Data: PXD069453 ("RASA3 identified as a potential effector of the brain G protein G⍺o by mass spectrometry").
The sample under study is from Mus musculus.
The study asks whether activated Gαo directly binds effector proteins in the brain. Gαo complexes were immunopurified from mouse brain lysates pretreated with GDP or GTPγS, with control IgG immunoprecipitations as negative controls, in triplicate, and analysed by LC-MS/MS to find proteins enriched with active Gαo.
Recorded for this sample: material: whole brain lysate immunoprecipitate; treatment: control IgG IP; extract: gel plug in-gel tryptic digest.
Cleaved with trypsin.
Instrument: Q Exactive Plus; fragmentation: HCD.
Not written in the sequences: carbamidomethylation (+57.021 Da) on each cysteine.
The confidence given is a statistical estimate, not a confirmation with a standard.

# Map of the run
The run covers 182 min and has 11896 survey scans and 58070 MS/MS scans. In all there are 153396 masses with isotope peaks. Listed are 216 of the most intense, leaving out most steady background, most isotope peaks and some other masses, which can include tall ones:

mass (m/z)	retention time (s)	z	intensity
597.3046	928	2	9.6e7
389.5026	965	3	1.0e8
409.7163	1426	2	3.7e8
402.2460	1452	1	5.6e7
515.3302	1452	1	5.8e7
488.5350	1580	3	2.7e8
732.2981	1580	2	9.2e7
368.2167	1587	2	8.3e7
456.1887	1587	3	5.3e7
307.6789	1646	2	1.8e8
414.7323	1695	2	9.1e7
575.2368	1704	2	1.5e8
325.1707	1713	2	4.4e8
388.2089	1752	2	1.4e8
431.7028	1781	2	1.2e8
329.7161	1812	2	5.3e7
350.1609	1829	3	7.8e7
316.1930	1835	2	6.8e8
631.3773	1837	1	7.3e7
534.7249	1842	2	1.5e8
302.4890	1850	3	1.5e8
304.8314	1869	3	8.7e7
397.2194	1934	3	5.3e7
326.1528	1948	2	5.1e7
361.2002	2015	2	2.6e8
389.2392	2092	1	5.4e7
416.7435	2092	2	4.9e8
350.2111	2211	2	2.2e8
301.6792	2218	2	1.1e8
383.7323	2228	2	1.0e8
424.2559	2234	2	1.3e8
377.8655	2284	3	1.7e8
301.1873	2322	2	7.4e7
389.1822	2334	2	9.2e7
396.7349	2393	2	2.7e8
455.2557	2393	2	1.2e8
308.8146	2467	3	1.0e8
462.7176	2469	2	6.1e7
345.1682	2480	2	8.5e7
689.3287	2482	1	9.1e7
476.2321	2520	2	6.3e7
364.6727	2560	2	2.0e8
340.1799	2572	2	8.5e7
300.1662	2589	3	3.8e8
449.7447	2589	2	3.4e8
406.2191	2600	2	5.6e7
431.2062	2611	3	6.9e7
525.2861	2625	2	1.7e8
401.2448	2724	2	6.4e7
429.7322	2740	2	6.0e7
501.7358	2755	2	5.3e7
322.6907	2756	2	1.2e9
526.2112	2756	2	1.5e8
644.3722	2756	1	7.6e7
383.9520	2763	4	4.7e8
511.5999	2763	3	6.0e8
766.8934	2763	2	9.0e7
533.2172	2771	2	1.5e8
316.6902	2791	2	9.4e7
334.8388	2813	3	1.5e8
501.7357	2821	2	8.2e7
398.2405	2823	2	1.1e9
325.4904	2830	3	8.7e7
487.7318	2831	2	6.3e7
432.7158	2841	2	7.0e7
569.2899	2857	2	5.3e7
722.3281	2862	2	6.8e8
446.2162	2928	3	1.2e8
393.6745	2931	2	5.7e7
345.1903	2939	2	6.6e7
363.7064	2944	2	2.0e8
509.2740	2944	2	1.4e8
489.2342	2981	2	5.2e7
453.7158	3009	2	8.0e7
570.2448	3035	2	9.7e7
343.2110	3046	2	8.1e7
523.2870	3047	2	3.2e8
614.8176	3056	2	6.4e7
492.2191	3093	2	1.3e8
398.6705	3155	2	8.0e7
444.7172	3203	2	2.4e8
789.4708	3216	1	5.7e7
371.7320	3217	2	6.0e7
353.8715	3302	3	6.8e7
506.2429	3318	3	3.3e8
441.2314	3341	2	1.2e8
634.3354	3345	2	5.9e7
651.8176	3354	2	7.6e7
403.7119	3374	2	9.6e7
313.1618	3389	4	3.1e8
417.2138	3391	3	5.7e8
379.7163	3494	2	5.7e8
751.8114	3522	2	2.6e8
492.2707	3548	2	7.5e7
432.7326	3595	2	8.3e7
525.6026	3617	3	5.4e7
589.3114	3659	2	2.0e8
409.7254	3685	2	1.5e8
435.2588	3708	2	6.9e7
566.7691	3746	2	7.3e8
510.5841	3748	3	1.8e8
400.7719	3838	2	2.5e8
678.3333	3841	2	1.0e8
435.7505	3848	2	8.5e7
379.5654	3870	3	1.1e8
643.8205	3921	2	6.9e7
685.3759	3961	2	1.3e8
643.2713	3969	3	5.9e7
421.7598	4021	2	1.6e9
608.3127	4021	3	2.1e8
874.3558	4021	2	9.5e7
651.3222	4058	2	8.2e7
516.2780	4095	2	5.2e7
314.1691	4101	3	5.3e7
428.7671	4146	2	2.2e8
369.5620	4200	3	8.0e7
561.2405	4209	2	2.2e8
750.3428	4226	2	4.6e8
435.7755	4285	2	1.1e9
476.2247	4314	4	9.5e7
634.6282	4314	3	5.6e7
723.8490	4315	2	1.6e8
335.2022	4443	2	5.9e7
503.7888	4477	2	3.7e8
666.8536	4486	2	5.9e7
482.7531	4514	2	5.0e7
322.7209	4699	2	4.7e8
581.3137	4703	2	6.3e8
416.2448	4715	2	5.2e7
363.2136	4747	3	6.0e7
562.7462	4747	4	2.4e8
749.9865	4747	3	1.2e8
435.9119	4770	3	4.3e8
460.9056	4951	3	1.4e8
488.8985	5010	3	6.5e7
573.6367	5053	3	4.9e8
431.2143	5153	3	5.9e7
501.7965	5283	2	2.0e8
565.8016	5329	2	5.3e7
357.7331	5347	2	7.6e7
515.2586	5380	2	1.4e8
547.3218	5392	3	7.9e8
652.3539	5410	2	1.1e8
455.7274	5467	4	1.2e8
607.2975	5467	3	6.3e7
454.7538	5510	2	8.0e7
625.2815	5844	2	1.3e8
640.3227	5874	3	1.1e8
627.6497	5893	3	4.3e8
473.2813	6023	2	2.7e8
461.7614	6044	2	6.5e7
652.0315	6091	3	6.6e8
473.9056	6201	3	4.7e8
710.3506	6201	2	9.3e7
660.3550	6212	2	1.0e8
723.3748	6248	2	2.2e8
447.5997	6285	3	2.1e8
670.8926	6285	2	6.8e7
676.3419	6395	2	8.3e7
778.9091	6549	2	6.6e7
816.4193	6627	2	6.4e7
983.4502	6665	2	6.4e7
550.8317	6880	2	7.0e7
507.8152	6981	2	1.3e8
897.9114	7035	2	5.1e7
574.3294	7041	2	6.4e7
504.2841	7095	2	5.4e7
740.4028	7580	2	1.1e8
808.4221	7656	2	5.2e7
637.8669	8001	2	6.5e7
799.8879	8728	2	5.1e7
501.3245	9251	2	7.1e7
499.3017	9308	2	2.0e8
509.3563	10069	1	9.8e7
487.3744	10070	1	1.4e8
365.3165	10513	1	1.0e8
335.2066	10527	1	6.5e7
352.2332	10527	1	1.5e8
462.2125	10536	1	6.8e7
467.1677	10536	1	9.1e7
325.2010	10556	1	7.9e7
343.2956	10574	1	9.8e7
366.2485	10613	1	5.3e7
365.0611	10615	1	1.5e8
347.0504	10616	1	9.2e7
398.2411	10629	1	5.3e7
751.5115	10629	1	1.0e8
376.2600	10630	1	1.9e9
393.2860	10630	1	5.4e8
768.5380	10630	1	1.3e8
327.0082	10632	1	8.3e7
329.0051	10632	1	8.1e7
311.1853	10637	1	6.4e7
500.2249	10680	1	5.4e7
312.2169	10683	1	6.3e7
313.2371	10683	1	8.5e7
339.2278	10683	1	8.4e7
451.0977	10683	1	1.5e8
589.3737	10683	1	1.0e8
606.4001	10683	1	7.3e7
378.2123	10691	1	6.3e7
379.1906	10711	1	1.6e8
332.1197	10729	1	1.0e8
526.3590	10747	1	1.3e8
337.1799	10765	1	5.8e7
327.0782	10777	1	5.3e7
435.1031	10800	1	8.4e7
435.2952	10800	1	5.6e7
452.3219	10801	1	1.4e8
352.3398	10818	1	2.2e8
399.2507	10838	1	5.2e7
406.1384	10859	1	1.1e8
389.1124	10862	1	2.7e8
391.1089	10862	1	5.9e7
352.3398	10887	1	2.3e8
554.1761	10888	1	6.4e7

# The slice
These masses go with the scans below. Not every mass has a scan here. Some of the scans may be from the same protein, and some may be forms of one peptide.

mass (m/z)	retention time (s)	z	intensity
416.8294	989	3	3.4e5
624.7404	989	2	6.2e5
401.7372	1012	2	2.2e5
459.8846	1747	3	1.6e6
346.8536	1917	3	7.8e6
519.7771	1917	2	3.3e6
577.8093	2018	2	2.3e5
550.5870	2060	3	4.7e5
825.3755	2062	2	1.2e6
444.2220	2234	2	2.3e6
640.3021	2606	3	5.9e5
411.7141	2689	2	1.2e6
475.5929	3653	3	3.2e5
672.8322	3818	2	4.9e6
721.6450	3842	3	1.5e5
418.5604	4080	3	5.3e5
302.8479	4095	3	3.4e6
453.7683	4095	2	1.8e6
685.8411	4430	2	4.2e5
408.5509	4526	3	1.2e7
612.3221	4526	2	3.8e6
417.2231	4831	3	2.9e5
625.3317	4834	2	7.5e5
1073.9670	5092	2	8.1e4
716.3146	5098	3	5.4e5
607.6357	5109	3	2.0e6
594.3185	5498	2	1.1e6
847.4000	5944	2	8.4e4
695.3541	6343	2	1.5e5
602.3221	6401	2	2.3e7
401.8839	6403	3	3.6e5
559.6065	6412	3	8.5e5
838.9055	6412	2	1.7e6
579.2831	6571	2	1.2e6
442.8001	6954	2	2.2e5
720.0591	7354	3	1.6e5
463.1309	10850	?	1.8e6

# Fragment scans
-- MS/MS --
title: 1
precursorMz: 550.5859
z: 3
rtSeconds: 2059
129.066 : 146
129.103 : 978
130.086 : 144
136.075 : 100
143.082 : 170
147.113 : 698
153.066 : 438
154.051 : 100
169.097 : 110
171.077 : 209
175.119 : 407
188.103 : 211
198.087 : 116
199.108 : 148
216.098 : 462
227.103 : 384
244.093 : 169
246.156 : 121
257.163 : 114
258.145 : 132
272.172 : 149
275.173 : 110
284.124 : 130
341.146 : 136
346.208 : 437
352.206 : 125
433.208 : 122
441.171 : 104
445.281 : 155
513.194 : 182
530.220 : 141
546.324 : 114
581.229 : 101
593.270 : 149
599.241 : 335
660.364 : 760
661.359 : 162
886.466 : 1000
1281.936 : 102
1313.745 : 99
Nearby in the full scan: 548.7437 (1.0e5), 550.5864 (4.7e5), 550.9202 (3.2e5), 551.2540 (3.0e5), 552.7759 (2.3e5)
Matched peaks: 147.113 is y1; 275.173 is y2; 346.208 is y3; 445.281 is y4; 546.324 is y5; 660.364 is y6; 886.466 is y8; 216.098 is b2; 530.220 is b5; 129.103 is y1-H2O; 130.086 is y1-NH3; 257.163 is y2-H2O; 258.145 is y2-NH3; 198.087 is b2-H2O; 441.171 is b4-H2O; 513.194 is b5-NH3; 599.241 is b6-H2O; 188.103 is a2; 199.108 is internal PE-CO; 227.103 is internal PE; 244.093 is internal DQ; 341.146 is internal PEN
Proposed peptide: NTDQASM[Oxidation]PENTVAQK, probability 0.99

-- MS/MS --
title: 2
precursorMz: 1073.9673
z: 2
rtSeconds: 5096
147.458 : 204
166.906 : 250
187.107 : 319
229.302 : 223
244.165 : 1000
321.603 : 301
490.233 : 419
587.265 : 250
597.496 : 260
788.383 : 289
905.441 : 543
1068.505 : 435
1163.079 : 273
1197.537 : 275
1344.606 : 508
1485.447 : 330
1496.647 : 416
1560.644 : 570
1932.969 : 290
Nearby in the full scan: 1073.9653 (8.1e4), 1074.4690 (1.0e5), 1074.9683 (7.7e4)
Matched peaks: 244.165 is y2; 490.233 is y4; 905.441 is y8; 1068.505 is y9; 1197.537 is y10; 1344.606 is y11; 1560.644 is y13; 187.107 is b2; 1496.647 is y13-CH4SO
Proposed peptide: SVASNQSEM[Oxidation]EYSSLQDMPK, probability 0.90

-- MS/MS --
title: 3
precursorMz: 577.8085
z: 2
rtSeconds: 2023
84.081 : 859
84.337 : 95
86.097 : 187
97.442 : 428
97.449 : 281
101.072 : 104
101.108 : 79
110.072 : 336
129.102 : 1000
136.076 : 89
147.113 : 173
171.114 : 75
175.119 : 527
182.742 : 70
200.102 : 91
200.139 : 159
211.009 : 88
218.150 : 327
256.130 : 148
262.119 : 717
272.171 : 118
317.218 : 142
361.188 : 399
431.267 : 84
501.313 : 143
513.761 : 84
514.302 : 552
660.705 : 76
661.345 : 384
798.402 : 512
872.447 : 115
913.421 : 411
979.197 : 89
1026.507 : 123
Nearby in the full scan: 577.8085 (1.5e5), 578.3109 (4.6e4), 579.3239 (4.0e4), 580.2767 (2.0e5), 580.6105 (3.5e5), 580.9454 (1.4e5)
Matched peaks: 175.119 is y1; 501.313 is y4; 661.345 is y5; 798.402 is y6; 913.421 is y7; 1026.507 is y8; 513.761 is y8++; 101.108 is a1; 84.081 is immonium K-NH3; 86.097 is immonium L/I; 110.072 is immonium H
Proposed peptide: KLDHCNIVR, probability 0.99

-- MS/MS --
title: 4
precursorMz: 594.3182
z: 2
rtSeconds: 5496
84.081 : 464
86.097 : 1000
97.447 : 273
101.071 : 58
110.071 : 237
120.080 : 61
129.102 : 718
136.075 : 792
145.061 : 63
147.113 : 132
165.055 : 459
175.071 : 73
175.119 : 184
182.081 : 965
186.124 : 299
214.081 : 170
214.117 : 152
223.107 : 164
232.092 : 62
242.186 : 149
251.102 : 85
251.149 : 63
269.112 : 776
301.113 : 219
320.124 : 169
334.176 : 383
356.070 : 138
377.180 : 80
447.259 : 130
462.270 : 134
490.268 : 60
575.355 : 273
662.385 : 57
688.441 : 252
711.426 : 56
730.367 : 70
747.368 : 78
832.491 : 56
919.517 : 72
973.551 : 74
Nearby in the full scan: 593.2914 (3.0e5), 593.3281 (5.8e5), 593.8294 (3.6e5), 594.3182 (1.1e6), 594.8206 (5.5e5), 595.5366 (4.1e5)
Matched peaks: 182.081 is y1; 269.112 is y2; 242.186 is b2; 462.270 is b4; 575.355 is b5; 688.441 is b6; 832.491 is b8; 919.517 is b9; 251.102 is y2-H2O; 145.061 is internal SG; 175.071 is internal SS; 186.124 is internal KG; 214.081 is internal SGS-H2O; 232.092 is internal SGS; 334.176 is internal GYL; 447.259 is internal GYLI; 84.081 is immonium K-NH3; 86.097 is immonium L/I; 136.075 is immonium Y
Proposed peptide: LKGYLISGSSY, probability 0.99

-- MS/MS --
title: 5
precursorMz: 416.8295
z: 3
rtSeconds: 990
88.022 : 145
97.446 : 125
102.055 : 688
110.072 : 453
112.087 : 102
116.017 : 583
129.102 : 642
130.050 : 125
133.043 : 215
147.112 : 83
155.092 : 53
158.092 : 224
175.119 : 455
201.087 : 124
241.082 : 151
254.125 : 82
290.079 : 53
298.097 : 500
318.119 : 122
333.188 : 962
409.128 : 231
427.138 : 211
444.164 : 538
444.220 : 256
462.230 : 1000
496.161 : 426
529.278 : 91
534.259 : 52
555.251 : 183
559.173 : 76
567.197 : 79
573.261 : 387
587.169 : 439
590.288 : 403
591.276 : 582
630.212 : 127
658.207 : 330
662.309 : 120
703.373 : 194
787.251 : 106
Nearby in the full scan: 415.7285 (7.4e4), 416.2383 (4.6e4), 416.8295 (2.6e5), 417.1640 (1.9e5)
Matched peaks: 175.119 is y1; 333.188 is y3; 462.230 is y4; 591.276 is y5; 662.309 is y6; 298.097 is b2; 427.138 is b3; 587.169 is b4; 658.207 is b5; 787.251 is b6; 158.092 is y1-NH3; 444.220 is y4-H2O; 573.261 is y5-H2O; 409.128 is b3-H2O; 559.173 is a4; 630.212 is a5; 201.087 is internal AE; 290.079 is internal CE; 102.055 is immonium E; 110.072 is immonium H; 112.087 is immonium R-NH3; 133.043 is immonium C(cam)
Proposed peptide: HCECAEEGTR, probability 0.99

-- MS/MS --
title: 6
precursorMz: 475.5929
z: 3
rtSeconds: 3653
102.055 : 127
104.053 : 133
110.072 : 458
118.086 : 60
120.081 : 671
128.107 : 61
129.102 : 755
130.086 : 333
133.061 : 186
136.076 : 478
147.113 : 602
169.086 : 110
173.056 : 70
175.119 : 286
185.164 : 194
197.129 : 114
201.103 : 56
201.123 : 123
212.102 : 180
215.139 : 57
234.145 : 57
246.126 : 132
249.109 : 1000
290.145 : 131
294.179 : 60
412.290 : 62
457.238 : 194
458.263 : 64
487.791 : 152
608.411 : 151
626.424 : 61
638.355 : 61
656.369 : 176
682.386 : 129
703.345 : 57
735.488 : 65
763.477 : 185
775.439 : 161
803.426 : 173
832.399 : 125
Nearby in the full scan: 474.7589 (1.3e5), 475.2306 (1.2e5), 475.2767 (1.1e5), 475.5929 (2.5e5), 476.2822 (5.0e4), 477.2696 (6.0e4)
Matched peaks: nothing assigned
Proposed peptide: no peptide assigned

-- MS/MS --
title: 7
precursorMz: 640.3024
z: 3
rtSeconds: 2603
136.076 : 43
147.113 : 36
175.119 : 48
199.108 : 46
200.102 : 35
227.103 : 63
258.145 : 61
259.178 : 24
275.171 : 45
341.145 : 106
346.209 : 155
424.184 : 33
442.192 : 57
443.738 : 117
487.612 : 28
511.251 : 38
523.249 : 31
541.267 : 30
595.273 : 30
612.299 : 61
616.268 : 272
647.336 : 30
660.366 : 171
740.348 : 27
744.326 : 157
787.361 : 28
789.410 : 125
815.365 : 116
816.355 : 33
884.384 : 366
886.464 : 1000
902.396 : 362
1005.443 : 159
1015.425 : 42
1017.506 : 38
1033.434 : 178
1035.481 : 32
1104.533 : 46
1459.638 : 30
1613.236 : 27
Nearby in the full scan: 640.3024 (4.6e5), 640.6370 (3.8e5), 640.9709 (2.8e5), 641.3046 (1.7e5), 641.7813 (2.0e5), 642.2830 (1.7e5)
Compared with scan 1, this peptide measures about 269.15 Da heavier. Shared peaks include scan 1's y1, y2, y3, y6 and y8.
Matched peaks: 147.113 is y1; 275.171 is y2; 346.209 is y3; 660.366 is y6; 789.410 is y7; 886.464 is y8; 443.738 is y8++; 1017.506 is y9; 1104.533 is y10; 616.268 is b5; 744.326 is b6; 815.365 is b7; 902.396 is b8; 1033.434 is b9; 258.145 is y2-NH3; 884.384 is b8-H2O; 1015.425 is b9-H2O; 1005.443 is a9; 199.108 is internal PE-CO; 200.102 is internal QA; 227.103 is internal PE; 341.145 is internal PEN; 442.192 is internal PENT; 612.299 is internal PENTVA
Proposed peptide: ERNTDQASMPENTVAQK, probability 0.99

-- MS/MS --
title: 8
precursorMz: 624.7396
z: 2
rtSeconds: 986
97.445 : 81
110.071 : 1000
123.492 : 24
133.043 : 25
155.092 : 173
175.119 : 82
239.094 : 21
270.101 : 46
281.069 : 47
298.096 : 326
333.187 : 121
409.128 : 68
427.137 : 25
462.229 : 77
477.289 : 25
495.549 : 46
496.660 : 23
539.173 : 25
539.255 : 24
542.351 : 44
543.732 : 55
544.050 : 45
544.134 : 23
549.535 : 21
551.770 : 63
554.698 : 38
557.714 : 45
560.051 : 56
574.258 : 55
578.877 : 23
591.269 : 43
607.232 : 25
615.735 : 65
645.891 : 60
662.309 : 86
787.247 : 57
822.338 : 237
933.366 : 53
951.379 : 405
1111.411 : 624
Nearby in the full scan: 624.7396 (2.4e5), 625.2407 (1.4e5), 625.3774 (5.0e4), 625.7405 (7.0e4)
Same neutral mass as scan 5, at another charge and at about the same time. Recurring here: that scan's b2, b3, b6, y1, y3, y4, y5 and y6.
Matched peaks: 175.119 is y1; 333.187 is y3; 462.229 is y4; 591.269 is y5; 662.309 is y6; 822.338 is y7; 951.379 is y8; 1111.411 is y9; 298.096 is b2; 427.137 is b3; 787.247 is b6; 933.366 is y8-H2O; 409.128 is b3-H2O; 270.101 is a2; 615.735 is precursor-H2O++; 110.071 is immonium H; 133.043 is immonium C(cam)
Proposed peptide: HCECAEEGTR, probability 0.99

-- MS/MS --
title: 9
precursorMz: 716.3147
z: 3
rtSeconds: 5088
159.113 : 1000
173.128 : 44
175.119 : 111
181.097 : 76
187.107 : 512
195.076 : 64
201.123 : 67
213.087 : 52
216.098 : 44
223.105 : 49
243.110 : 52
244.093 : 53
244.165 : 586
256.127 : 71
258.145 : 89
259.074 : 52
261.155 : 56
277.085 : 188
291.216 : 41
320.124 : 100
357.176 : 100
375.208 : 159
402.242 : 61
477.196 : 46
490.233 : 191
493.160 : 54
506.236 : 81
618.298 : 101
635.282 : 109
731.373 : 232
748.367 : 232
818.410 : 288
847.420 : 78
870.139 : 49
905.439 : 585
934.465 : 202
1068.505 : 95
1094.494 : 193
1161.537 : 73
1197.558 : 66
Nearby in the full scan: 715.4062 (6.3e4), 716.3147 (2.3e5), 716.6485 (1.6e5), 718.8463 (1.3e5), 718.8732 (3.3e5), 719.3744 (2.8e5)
Same neutral mass as scan 2, at another charge and at about the same time. Shared peaks include that scan's b2, y2, y4, y8, y9 and y10.
Matched peaks: 244.165 is y2; 375.208 is y3; 490.233 is y4; 618.298 is y5; 731.373 is y6; 818.410 is y7; 905.439 is y8; 1068.505 is y9; 1197.558 is y10; 187.107 is b2; 258.145 is b3; 159.113 is a2; 173.128 is internal SL-CO; 201.123 is internal SL; 216.098 is internal QS; 243.110 is internal NQ; 244.093 is internal QD; 259.074 is internal EM[Oxidation]-H2O; 277.085 is internal EM[Oxidation]; 357.176 is internal LQD; 493.160 is internal SEM[Oxidation]E
Proposed peptide: SVASNQSEM[Oxidation]EYSSLQDMPK, probability 0.99

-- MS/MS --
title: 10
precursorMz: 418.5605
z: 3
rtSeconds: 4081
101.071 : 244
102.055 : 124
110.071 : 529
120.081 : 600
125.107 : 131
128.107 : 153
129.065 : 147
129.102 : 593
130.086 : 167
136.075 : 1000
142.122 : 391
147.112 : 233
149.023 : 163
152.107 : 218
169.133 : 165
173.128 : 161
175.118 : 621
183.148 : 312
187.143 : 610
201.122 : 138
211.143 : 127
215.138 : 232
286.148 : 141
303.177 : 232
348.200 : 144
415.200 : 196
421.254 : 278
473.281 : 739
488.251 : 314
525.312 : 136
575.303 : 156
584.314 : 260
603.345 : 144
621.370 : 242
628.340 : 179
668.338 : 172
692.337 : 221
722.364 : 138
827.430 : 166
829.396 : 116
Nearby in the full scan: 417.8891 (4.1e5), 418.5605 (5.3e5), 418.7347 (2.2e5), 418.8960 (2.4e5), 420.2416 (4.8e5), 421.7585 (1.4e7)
Matched peaks: 175.118 is y1; 303.177 is y2; 692.337 is y5; 829.396 is y6; 415.200 is y6++; 215.138 is b2; 286.148 is y2-NH3; 628.340 is y5-CH4SO; 187.143 is a2; 348.200 is internal PLH; 101.071 is immonium Q; 102.055 is immonium E; 110.071 is immonium H
Proposed peptide: LTPLHLEM[Oxidation]QR, probability 0.99

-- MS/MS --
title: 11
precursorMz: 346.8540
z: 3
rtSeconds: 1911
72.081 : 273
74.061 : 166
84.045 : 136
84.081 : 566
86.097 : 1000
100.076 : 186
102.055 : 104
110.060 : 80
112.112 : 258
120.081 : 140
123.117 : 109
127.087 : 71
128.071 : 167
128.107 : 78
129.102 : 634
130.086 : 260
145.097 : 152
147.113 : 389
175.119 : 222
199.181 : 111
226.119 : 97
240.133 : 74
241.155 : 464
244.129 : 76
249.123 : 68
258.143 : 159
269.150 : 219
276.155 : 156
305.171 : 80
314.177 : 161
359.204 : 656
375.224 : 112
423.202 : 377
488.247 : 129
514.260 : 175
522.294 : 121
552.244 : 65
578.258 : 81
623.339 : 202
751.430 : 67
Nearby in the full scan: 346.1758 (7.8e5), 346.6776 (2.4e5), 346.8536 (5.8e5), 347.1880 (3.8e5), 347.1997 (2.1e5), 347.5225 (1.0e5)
Matched peaks: 147.113 is y1; 74.061 is y1++; 276.155 is y2; 375.224 is y3; 522.294 is y4; 623.339 is y5; 751.430 is y6; 129.102 is y1-H2O; 130.086 is y1-NH3; 258.143 is y2-H2O; 145.097 is a2; 72.081 is immonium V; 84.045 is immonium E-H2O; 84.081 is immonium K-NH3; 102.055 is immonium E; 120.081 is immonium F
Proposed peptide: ATDKTFVEK, probability 0.99

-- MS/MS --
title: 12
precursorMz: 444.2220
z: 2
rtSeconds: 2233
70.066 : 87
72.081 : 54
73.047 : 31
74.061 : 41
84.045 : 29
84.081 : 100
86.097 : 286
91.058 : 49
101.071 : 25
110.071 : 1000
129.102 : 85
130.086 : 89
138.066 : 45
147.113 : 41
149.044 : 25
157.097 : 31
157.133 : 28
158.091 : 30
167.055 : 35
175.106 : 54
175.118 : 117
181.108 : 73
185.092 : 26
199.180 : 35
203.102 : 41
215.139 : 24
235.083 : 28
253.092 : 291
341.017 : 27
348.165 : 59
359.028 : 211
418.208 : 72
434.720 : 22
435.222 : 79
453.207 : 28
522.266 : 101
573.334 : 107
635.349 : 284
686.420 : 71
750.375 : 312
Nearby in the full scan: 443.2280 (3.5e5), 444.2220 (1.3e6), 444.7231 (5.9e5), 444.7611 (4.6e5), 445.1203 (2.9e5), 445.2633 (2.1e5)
Matched peaks: 175.118 is y1; 522.266 is y4; 635.349 is y5; 750.375 is y6; 253.092 is b2; 453.207 is b4; 158.091 is y1-NH3; 418.208 is y3-NH3; 235.083 is b2-H2O; 348.165 is b3-H2O; 157.097 is internal SP-CO; 185.092 is internal SP; 70.066 is immonium P; 86.097 is immonium L/I; 110.071 is immonium H
Proposed peptide: HDLSPYR, probability 0.99

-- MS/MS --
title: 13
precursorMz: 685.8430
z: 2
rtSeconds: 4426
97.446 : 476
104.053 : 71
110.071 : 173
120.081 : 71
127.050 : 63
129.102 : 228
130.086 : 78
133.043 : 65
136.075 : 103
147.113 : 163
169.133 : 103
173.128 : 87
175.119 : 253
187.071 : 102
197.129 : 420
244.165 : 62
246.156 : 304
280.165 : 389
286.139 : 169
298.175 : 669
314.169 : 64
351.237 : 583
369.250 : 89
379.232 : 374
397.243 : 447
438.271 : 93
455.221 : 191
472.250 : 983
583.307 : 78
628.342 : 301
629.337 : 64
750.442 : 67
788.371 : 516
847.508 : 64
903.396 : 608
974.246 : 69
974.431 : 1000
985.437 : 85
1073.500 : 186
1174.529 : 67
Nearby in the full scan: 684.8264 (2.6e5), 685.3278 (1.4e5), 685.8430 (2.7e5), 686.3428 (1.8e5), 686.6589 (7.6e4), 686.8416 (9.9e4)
Matched peaks: 175.119 is y1; 246.156 is y2; 472.250 is y4; 628.342 is y6; 788.371 is y7; 903.396 is y8; 974.431 is y9; 1073.500 is y10; 197.129 is b2; 298.175 is b3; 397.243 is b4; 583.307 is b6; 455.221 is y4-NH3; 280.165 is b3-H2O; 379.232 is b4-H2O; 169.133 is a2; 369.250 is a4; 187.071 is internal AD; 286.139 is internal VAD; 133.043 is immonium C(cam)
Proposed peptide: [Delta:H(2)C(2)]-LGTVADCGVPEAR, probability 0.90

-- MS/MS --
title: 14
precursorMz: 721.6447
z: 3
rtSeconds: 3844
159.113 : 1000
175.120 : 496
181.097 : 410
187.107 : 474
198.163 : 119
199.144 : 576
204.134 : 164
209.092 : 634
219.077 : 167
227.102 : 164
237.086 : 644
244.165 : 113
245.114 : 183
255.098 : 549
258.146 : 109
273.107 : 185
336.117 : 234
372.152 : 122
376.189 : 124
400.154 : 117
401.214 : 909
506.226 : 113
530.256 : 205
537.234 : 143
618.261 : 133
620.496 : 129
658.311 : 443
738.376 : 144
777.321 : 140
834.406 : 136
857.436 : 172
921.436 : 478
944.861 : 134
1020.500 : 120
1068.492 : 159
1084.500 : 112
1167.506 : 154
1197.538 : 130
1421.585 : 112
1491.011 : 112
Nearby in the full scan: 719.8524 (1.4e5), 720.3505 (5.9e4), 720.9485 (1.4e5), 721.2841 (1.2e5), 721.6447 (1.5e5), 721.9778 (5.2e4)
Against scan 9, this peptide measures about 15.99 Da heavier. Recurring here: scan 9's b2, b3 and y2. Moved by the same mass: scan 9's y4 to 506.226, y7 to 834.406, y8 to 921.436, y9 to 1084.500.
Matched peaks: 244.165 is y2; 506.226 is y4; 834.406 is y7; 921.436 is y8; 1084.500 is y9; 187.107 is b2; 258.146 is b3; 857.436 is y8-CH4SO; 1020.500 is y9-CH4SO; 159.113 is a2
Proposed peptide: SVASNQSEM[Oxidation]EYSSLQDM[Oxidation]PK, probability 0.90

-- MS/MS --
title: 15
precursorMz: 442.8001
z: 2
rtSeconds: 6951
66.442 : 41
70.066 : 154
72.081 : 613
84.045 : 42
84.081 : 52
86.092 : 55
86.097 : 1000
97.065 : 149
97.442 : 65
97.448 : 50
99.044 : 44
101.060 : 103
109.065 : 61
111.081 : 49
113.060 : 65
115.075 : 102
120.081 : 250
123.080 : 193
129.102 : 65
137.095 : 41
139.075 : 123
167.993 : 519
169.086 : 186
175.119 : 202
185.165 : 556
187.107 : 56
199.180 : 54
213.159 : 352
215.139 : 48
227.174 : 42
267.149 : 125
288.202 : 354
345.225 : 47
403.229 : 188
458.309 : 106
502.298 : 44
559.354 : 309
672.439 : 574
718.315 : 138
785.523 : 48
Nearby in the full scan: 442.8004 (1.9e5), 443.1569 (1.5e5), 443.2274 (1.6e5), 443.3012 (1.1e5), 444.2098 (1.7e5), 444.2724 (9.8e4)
Matched peaks: 175.119 is y1; 288.202 is y2; 345.225 is y3; 458.309 is y4; 559.354 is y5; 672.439 is y6; 785.523 is y7; 213.159 is b2; 185.165 is a2; 199.180 is internal LL-CO; 215.139 is internal LT; 227.174 is internal LL; 72.081 is immonium V; 86.097 is immonium L/I
Proposed peptide: VLLTLGIR, probability 0.99

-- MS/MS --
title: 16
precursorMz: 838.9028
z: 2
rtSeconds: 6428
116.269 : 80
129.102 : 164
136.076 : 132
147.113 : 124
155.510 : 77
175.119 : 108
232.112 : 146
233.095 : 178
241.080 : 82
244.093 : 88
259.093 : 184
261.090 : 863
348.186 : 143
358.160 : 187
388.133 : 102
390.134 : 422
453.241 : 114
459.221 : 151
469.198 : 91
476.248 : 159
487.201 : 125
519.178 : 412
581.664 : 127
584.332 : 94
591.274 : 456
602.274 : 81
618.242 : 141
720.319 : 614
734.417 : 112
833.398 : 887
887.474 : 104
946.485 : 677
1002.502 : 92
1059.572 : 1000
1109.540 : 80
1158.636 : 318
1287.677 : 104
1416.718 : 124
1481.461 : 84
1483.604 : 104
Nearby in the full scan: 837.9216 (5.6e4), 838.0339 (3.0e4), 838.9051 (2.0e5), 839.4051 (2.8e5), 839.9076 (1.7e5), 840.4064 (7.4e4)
Matched peaks: 147.113 is y1; 348.186 is y3; 476.248 is y4; 591.274 is y5; 720.319 is y6; 833.398 is y7; 946.485 is y8; 1059.572 is y9; 1158.636 is y10; 1287.677 is y11; 1416.718 is y12; 261.090 is b2; 390.134 is b3; 519.178 is b4; 618.242 is b5; 129.102 is y1-H2O; 459.221 is y4-NH3; 233.095 is a2; 241.080 is internal EE-H2O; 244.093 is internal DQ; 259.093 is internal EE; 358.160 is internal EEV; 388.133 is internal EEE; 487.201 is internal EEEV
Proposed peptide: MEEEVLLLEDQNSK, probability 0.99

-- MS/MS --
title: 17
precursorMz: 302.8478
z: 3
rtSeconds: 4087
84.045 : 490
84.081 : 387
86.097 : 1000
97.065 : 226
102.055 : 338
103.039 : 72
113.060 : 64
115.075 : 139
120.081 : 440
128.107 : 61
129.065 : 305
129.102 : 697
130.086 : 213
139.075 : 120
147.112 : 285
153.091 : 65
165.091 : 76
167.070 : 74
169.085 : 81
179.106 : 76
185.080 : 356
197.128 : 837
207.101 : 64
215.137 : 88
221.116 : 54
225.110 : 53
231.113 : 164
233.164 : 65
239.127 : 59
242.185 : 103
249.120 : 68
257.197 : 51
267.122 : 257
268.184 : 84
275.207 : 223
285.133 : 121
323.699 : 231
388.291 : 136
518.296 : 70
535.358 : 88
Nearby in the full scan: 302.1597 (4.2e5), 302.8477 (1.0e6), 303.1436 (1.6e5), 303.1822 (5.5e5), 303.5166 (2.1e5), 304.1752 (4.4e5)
Matched peaks: 147.112 is y1; 275.207 is y2; 388.291 is y3; 535.358 is y4; 268.184 is y4++; 129.102 is y1-H2O; 130.086 is y1-NH3; 257.197 is y2-H2O; 323.699 is y5-H2O++; 102.055 is a1; 215.137 is a2; 518.296 is internal EFLK; 84.045 is immonium E-H2O; 84.081 is immonium K-NH3; 86.097 is immonium L/I; 120.081 is immonium F
Proposed peptide: EIEFLKK, probability 0.98

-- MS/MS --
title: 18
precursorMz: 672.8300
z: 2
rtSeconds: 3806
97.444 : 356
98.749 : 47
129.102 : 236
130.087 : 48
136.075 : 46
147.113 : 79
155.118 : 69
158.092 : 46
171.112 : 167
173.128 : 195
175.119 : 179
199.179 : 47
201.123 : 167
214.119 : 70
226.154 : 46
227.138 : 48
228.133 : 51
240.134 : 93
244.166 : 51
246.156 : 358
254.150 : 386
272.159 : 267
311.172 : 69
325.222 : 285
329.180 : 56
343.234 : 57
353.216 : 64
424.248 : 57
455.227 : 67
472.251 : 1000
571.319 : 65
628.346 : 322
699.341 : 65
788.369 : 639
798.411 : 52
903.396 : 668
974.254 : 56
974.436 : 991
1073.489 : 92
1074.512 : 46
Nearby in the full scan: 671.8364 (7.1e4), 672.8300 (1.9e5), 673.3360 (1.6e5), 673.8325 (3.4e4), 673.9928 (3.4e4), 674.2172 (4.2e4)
Relative to scan 13, the neutral mass is about 26.03 Da lighter. The peaks in common include that scan's y1, y2, y4, y6, y7, y8 and y9.
Matched peaks: 175.119 is y1; 246.156 is y2; 472.251 is y4; 571.319 is y5; 628.346 is y6; 788.369 is y7; 903.396 is y8; 974.436 is y9; 171.112 is b2; 272.159 is b3; 158.092 is y1-NH3; 455.227 is y4-NH3; 254.150 is b3-H2O; 353.216 is b4-H2O; 244.166 is a3; 173.128 is internal TV-CO; 201.123 is internal TV; 329.180 is internal GTVA
Proposed peptide: LGTVADCGVPEAR, probability 0.99

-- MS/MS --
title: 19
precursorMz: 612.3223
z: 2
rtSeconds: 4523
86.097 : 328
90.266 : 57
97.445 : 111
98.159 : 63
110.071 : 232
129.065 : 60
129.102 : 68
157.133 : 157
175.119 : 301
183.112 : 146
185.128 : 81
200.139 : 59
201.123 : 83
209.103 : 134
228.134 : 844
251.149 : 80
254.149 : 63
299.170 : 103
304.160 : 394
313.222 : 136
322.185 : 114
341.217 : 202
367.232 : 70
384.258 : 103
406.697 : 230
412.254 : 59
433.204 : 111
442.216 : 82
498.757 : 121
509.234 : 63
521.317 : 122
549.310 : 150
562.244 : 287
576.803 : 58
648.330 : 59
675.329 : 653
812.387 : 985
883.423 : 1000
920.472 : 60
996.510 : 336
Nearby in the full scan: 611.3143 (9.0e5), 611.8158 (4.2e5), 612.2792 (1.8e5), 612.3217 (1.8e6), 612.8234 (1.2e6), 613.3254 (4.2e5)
Matched peaks: 175.119 is y1; 304.160 is y2; 433.204 is y3; 562.244 is y4; 675.329 is y5; 812.387 is y6; 406.697 is y6++; 883.423 is y7; 442.216 is y7++; 996.510 is y8; 498.757 is y8++; 576.803 is y10++; 129.065 is b2; 228.134 is b3; 341.217 is b4; 412.254 is b5; 549.310 is b6; 920.472 is b9; 200.139 is a3; 313.222 is a4; 384.258 is a5; 521.317 is a6; 157.133 is internal LA-CO; 185.128 is internal LA; 209.103 is internal AH; 251.149 is internal HL; 322.185 is internal LAH; 509.234 is internal HLEE; 86.097 is immonium L/I; 110.071 is immonium H
Proposed peptide: AGVLAHLEEER, probability 0.99

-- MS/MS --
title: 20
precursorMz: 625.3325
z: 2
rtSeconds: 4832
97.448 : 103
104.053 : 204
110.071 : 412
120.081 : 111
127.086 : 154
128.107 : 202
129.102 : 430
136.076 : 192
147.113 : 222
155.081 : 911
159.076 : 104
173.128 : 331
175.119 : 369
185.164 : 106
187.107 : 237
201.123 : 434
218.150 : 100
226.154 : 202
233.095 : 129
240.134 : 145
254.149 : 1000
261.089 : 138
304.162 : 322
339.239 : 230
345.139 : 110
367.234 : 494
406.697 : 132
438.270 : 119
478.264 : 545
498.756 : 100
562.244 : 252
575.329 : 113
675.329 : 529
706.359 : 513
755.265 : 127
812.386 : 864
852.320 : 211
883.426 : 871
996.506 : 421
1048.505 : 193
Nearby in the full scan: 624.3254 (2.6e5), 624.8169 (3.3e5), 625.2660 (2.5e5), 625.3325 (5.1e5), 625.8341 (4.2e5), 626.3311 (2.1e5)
Relative to scan 19, the neutral mass is about 26.02 Da heavier. Shared peaks include scan 19's y2, y4, y5, y6, y6++, y7, y8 and y8++. Shifted by that mass: that scan's b2 to 155.081, b3 to 254.149, b4 to 367.234, b5 to 438.270, b6 to 575.329.
Matched peaks: 175.119 is y1; 304.162 is y2; 562.244 is y4; 675.329 is y5; 812.386 is y6; 406.697 is y6++; 883.426 is y7; 996.506 is y8; 498.756 is y8++; 155.081 is b2; 254.149 is b3; 367.234 is b4; 438.270 is b5; 575.329 is b6; 127.086 is a2; 226.154 is a3; 339.239 is a4; 110.071 is immonium H
Proposed peptide: [Delta:H(2)C(2)]-AGVLAHLEEER, probability 0.90

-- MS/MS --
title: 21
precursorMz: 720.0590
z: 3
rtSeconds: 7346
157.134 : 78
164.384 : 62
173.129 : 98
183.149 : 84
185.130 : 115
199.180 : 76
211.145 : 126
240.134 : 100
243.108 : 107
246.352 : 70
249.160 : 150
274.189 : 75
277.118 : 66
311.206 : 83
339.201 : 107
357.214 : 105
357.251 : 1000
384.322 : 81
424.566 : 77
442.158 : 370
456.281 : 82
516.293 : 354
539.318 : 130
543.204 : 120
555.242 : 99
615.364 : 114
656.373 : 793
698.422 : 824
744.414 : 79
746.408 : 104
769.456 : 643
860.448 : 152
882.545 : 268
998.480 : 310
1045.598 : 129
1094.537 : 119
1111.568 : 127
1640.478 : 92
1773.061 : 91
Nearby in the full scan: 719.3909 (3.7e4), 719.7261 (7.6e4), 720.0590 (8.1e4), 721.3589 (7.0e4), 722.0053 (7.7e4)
Matched peaks: 357.251 is y3; 698.422 is y7; 769.456 is y8; 882.545 is y9; 1045.598 is y10; 357.214 is b4; 456.281 is b5; 998.480 is b10; 1111.568 is b11; 240.134 is b3-H2O; 339.201 is b4-H2O; 539.318 is b6-H2O; 1094.537 is b11-NH3; 157.134 is internal IA-CO; 183.149 is internal PL-CO; 185.130 is internal IA; 211.145 is internal PL; 243.108 is internal GGQ; 442.158 is internal PDND; 555.242 is internal PDNDI
Proposed peptide: VGTVVTPDNDIYIAGGQVPLK isolated at M+2, probability 0.90

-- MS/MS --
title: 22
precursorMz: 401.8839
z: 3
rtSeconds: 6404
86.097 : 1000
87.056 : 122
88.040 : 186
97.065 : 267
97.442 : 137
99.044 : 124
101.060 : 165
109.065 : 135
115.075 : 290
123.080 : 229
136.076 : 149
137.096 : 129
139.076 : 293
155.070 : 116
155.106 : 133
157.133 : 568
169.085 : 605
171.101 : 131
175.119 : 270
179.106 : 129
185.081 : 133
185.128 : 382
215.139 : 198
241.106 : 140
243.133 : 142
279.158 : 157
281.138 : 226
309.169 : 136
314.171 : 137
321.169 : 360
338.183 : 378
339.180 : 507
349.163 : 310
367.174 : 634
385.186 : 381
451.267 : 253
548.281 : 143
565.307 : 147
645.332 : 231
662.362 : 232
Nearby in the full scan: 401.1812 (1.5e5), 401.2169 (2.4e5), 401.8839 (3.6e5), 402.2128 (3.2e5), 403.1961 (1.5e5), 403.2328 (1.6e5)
Matched peaks: 175.119 is y1; 338.183 is y2; 451.267 is y3; 565.307 is y4; 662.362 is y5; 185.128 is b2; 314.171 is b3; 548.281 is y4-NH3; 645.332 is y5-NH3; 157.133 is a2; 86.097 is immonium L/I; 87.056 is immonium N; 88.040 is immonium D; 136.076 is immonium Y
Proposed peptide: ALELDPNLYR, probability 0.99

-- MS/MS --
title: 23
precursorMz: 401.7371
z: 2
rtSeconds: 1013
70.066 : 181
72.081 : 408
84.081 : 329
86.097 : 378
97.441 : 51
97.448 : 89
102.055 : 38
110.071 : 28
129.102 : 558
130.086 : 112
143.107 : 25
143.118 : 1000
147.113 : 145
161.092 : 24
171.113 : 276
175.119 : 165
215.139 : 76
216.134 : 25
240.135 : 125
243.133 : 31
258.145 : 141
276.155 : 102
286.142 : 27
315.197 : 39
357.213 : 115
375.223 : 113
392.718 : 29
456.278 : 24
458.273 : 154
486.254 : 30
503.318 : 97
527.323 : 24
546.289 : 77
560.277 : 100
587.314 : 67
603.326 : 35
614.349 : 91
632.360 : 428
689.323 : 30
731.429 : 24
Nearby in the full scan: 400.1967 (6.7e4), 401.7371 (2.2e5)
Matched peaks: 147.113 is y1; 276.155 is y2; 375.223 is y3; 503.318 is y4; 632.360 is y5; 731.429 is y6; 171.113 is b2; 527.323 is b5; 129.102 is y1-H2O; 130.086 is y1-NH3; 258.145 is y2-H2O; 357.213 is y3-H2O; 614.349 is y5-H2O; 143.118 is a2; 456.278 is internal VEKV; 486.254 is internal EKVE; 72.081 is immonium V; 84.081 is immonium K-NH3; 102.055 is immonium E
Proposed peptide: AVEKVEK, probability 0.99

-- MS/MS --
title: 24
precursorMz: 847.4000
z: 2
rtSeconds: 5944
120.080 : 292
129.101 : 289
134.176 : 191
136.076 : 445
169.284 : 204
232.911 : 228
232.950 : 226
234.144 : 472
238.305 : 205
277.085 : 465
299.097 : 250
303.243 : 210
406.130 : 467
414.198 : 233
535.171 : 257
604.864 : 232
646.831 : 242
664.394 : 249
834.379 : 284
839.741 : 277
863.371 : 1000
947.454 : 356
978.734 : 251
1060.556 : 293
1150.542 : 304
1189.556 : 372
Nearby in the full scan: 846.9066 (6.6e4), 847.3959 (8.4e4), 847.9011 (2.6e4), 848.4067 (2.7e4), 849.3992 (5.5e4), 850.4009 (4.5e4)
Matched peaks: 234.144 is y2; 834.379 is y7; 947.454 is y8; 1060.556 is y9; 277.085 is b2; 406.130 is b3; 535.171 is b4; 129.101 is y1-H2O
Proposed peptide: M[Oxidation]EEEVLLLEDQN[Deamidated]SK, probability 0.85; or M[Oxidation]EEEVLLLEDQ[Deamidated]NSK, probability 0.05

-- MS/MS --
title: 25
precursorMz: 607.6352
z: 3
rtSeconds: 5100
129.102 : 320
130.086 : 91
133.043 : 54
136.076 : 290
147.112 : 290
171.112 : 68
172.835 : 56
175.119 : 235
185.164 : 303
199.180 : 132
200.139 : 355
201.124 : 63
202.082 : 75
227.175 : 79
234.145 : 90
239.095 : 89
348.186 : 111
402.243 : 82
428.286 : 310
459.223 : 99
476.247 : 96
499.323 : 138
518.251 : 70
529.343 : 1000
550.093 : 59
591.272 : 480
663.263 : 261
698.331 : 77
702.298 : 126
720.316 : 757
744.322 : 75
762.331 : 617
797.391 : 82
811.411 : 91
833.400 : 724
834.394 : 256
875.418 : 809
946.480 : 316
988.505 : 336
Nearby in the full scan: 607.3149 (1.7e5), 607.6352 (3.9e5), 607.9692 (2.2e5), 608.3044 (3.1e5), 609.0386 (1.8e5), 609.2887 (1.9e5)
Relative to scan 16, the neutral mass is about 144.09 Da heavier. The peaks in common include that scan's y1, y3, y4, y5, y6, y7 and y8. Moved by the same mass: scan 16's b4 to 663.263 (b5 here), b5 to 762.331 (b6 here).
Matched peaks: 147.112 is y1; 234.145 is y2; 348.186 is y3; 476.247 is y4; 591.272 is y5; 720.316 is y6; 833.400 is y7; 946.480 is y8; 663.263 is b5; 762.331 is b6; 875.418 is b7; 988.505 is b8; 129.102 is y1-H2O; 130.086 is y1-NH3; 459.223 is y4-NH3; 702.298 is y6-H2O; 698.331 is b6-CH4SO; 744.322 is b6-H2O; 199.180 is internal LL-CO; 202.082 is internal NS; 227.175 is internal LL
Proposed peptide: KM[Oxidation]EEEVLLLEDQNSK, probability 0.99

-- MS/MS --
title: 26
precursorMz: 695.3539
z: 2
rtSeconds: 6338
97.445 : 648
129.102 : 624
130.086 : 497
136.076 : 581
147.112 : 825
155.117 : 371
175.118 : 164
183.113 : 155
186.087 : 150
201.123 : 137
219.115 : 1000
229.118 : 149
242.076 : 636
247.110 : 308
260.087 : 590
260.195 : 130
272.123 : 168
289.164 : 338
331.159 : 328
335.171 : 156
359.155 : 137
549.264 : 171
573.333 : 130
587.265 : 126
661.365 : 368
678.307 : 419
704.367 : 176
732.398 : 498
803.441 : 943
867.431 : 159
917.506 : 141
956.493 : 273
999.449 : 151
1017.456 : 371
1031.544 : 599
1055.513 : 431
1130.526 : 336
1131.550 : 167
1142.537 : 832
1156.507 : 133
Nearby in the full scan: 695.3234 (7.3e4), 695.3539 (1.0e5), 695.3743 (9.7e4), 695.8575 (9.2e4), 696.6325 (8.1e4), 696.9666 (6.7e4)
Matched peaks: 147.112 is y1; 661.365 is y6; 732.398 is y7; 803.441 is y8; 1031.544 is y10; 260.087 is b3; 359.155 is b4; 587.265 is b6; 129.102 is y1-H2O; 130.086 is y1-NH3; 242.076 is b3-H2O; 331.159 is a4; 272.123 is internal GVD
Proposed peptide: DSGVDIAAGNMLVK, probability 0.90

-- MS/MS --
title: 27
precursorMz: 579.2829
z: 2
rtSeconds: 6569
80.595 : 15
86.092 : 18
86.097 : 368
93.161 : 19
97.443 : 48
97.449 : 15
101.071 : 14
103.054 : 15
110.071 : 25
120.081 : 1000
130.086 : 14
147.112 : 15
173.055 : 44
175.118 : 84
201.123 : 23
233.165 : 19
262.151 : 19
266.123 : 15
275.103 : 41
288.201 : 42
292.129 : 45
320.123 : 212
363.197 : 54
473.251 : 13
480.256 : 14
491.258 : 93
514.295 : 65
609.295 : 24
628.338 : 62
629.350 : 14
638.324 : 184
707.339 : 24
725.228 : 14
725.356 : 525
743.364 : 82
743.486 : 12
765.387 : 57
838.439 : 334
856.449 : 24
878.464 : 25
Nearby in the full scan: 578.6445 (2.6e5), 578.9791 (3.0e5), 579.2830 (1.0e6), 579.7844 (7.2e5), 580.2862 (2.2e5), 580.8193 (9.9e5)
Matched peaks: 175.118 is y1; 262.151 is y2; 363.197 is y3; 491.258 is y4; 638.324 is y5; 725.356 is y6; 838.439 is y7; 173.055 is b2; 320.123 is b3; 707.339 is y6-H2O; 292.129 is a3; 201.123 is internal LS; 86.097 is immonium L/I; 101.071 is immonium Q; 120.081 is immonium F
Proposed peptide: DGFLSFQTSR, probability 0.99

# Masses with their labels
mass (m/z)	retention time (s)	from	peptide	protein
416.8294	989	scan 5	HCECAEEGTR	Cand1
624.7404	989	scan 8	HCECAEEGTR	Cand1
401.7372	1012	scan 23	AVEKVEK	Aldh5a1
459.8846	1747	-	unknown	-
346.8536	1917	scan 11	ATDKTFVEK	Myh10
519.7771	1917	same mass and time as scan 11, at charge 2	ATDKTFVEK	Myh10
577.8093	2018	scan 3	KLDHCNIVR	Gsk3b (or a close relative)
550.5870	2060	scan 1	NTDQASM[Oxidation]PENTVAQK	Myh10
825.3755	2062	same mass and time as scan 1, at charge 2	NTDQASM[Oxidation]PENTVAQK	Myh10
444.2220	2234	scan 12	HDLSPYR	Ccar2
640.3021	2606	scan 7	ERNTDQASMPENTVAQK	Myh10
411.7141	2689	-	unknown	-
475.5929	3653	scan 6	unknown	-
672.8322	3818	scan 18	LGTVADCGVPEAR	Aldh5a1
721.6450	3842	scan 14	SVASNQSEM[Oxidation]EYSSLQDM[Oxidation]PK	Ccar2
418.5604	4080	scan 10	LTPLHLEM[Oxidation]QR	Ccar2
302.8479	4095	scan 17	EIEFLKK	Ppp1r9b (or a close relative)
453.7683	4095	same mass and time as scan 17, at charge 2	EIEFLKK	Ppp1r9b (or a close relative)
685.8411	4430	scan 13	[Delta:H(2)C(2)]-LGTVADCGVPEAR	Aldh5a1
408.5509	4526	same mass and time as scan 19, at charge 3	AGVLAHLEEER	Myh10 (or a close relative)
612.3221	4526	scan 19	AGVLAHLEEER	Myh10 (or a close relative)
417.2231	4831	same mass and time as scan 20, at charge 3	[Delta:H(2)C(2)]-AGVLAHLEEER	Myh10 (or a close relative)
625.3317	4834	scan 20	[Delta:H(2)C(2)]-AGVLAHLEEER	Myh10 (or a close relative)
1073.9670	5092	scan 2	SVASNQSEM[Oxidation]EYSSLQDMPK	Ccar2
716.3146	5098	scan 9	SVASNQSEM[Oxidation]EYSSLQDMPK	Ccar2
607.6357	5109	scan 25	KM[Oxidation]EEEVLLLEDQNSK	Myh10
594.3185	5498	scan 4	LKGYLISGSSY	Cand1
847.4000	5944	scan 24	M[Oxidation]EEEVLLLEDQN[Deamidated]SK (site uncertain)	Myh10
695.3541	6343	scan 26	DSGVDIAAGNMLVK	Gart
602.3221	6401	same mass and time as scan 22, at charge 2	ALELDPNLYR	Myh10 (or a close relative)
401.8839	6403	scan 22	ALELDPNLYR	Myh10 (or a close relative)
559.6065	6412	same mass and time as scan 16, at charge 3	MEEEVLLLEDQNSK	Myh10
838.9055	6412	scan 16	MEEEVLLLEDQNSK	Myh10
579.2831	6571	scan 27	DGFLSFQTSR	Trappc1
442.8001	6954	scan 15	VLLTLGIR	Ccar2
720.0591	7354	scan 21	VGTVVTPDNDIYIAGGQVPLK isolated at M+2	Kbtbd2
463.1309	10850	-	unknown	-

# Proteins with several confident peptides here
- Scans 1, 7, 11, 16, 19, 20, 22, 24 and 25: 7 peptides of Myosin-10 (Myh10, Q61879). These scans cover residues 364-380, 544-552, 753-762, 772-782 and 982-996 of its 1976 residues. 2 of the peptides could also come from a close relative.
- Scans 2, 9, 10, 12, 14 and 15: 4 peptides of Cell cycle and apoptosis regulator protein 2 (Ccar2, Q8VDP4). These scans cover residues 219-225, 674-692, 727-734 and 895-904 of its 922 residues.
- Scans 4, 5 and 8: 2 peptides of Cullin-associated NEDD8-dissociated protein 1 (Cand1, Q6ZQ38). These scans cover residues 939-948 and 970-980 of its 1230 residues.
- Scans 13, 18 and 23: 2 peptides of Succinate-semialdehyde dehydrogenase, mitochondrial (Aldh5a1, Q8BWF0). These scans cover residues 75-87 and 376-382 of its 523 residues.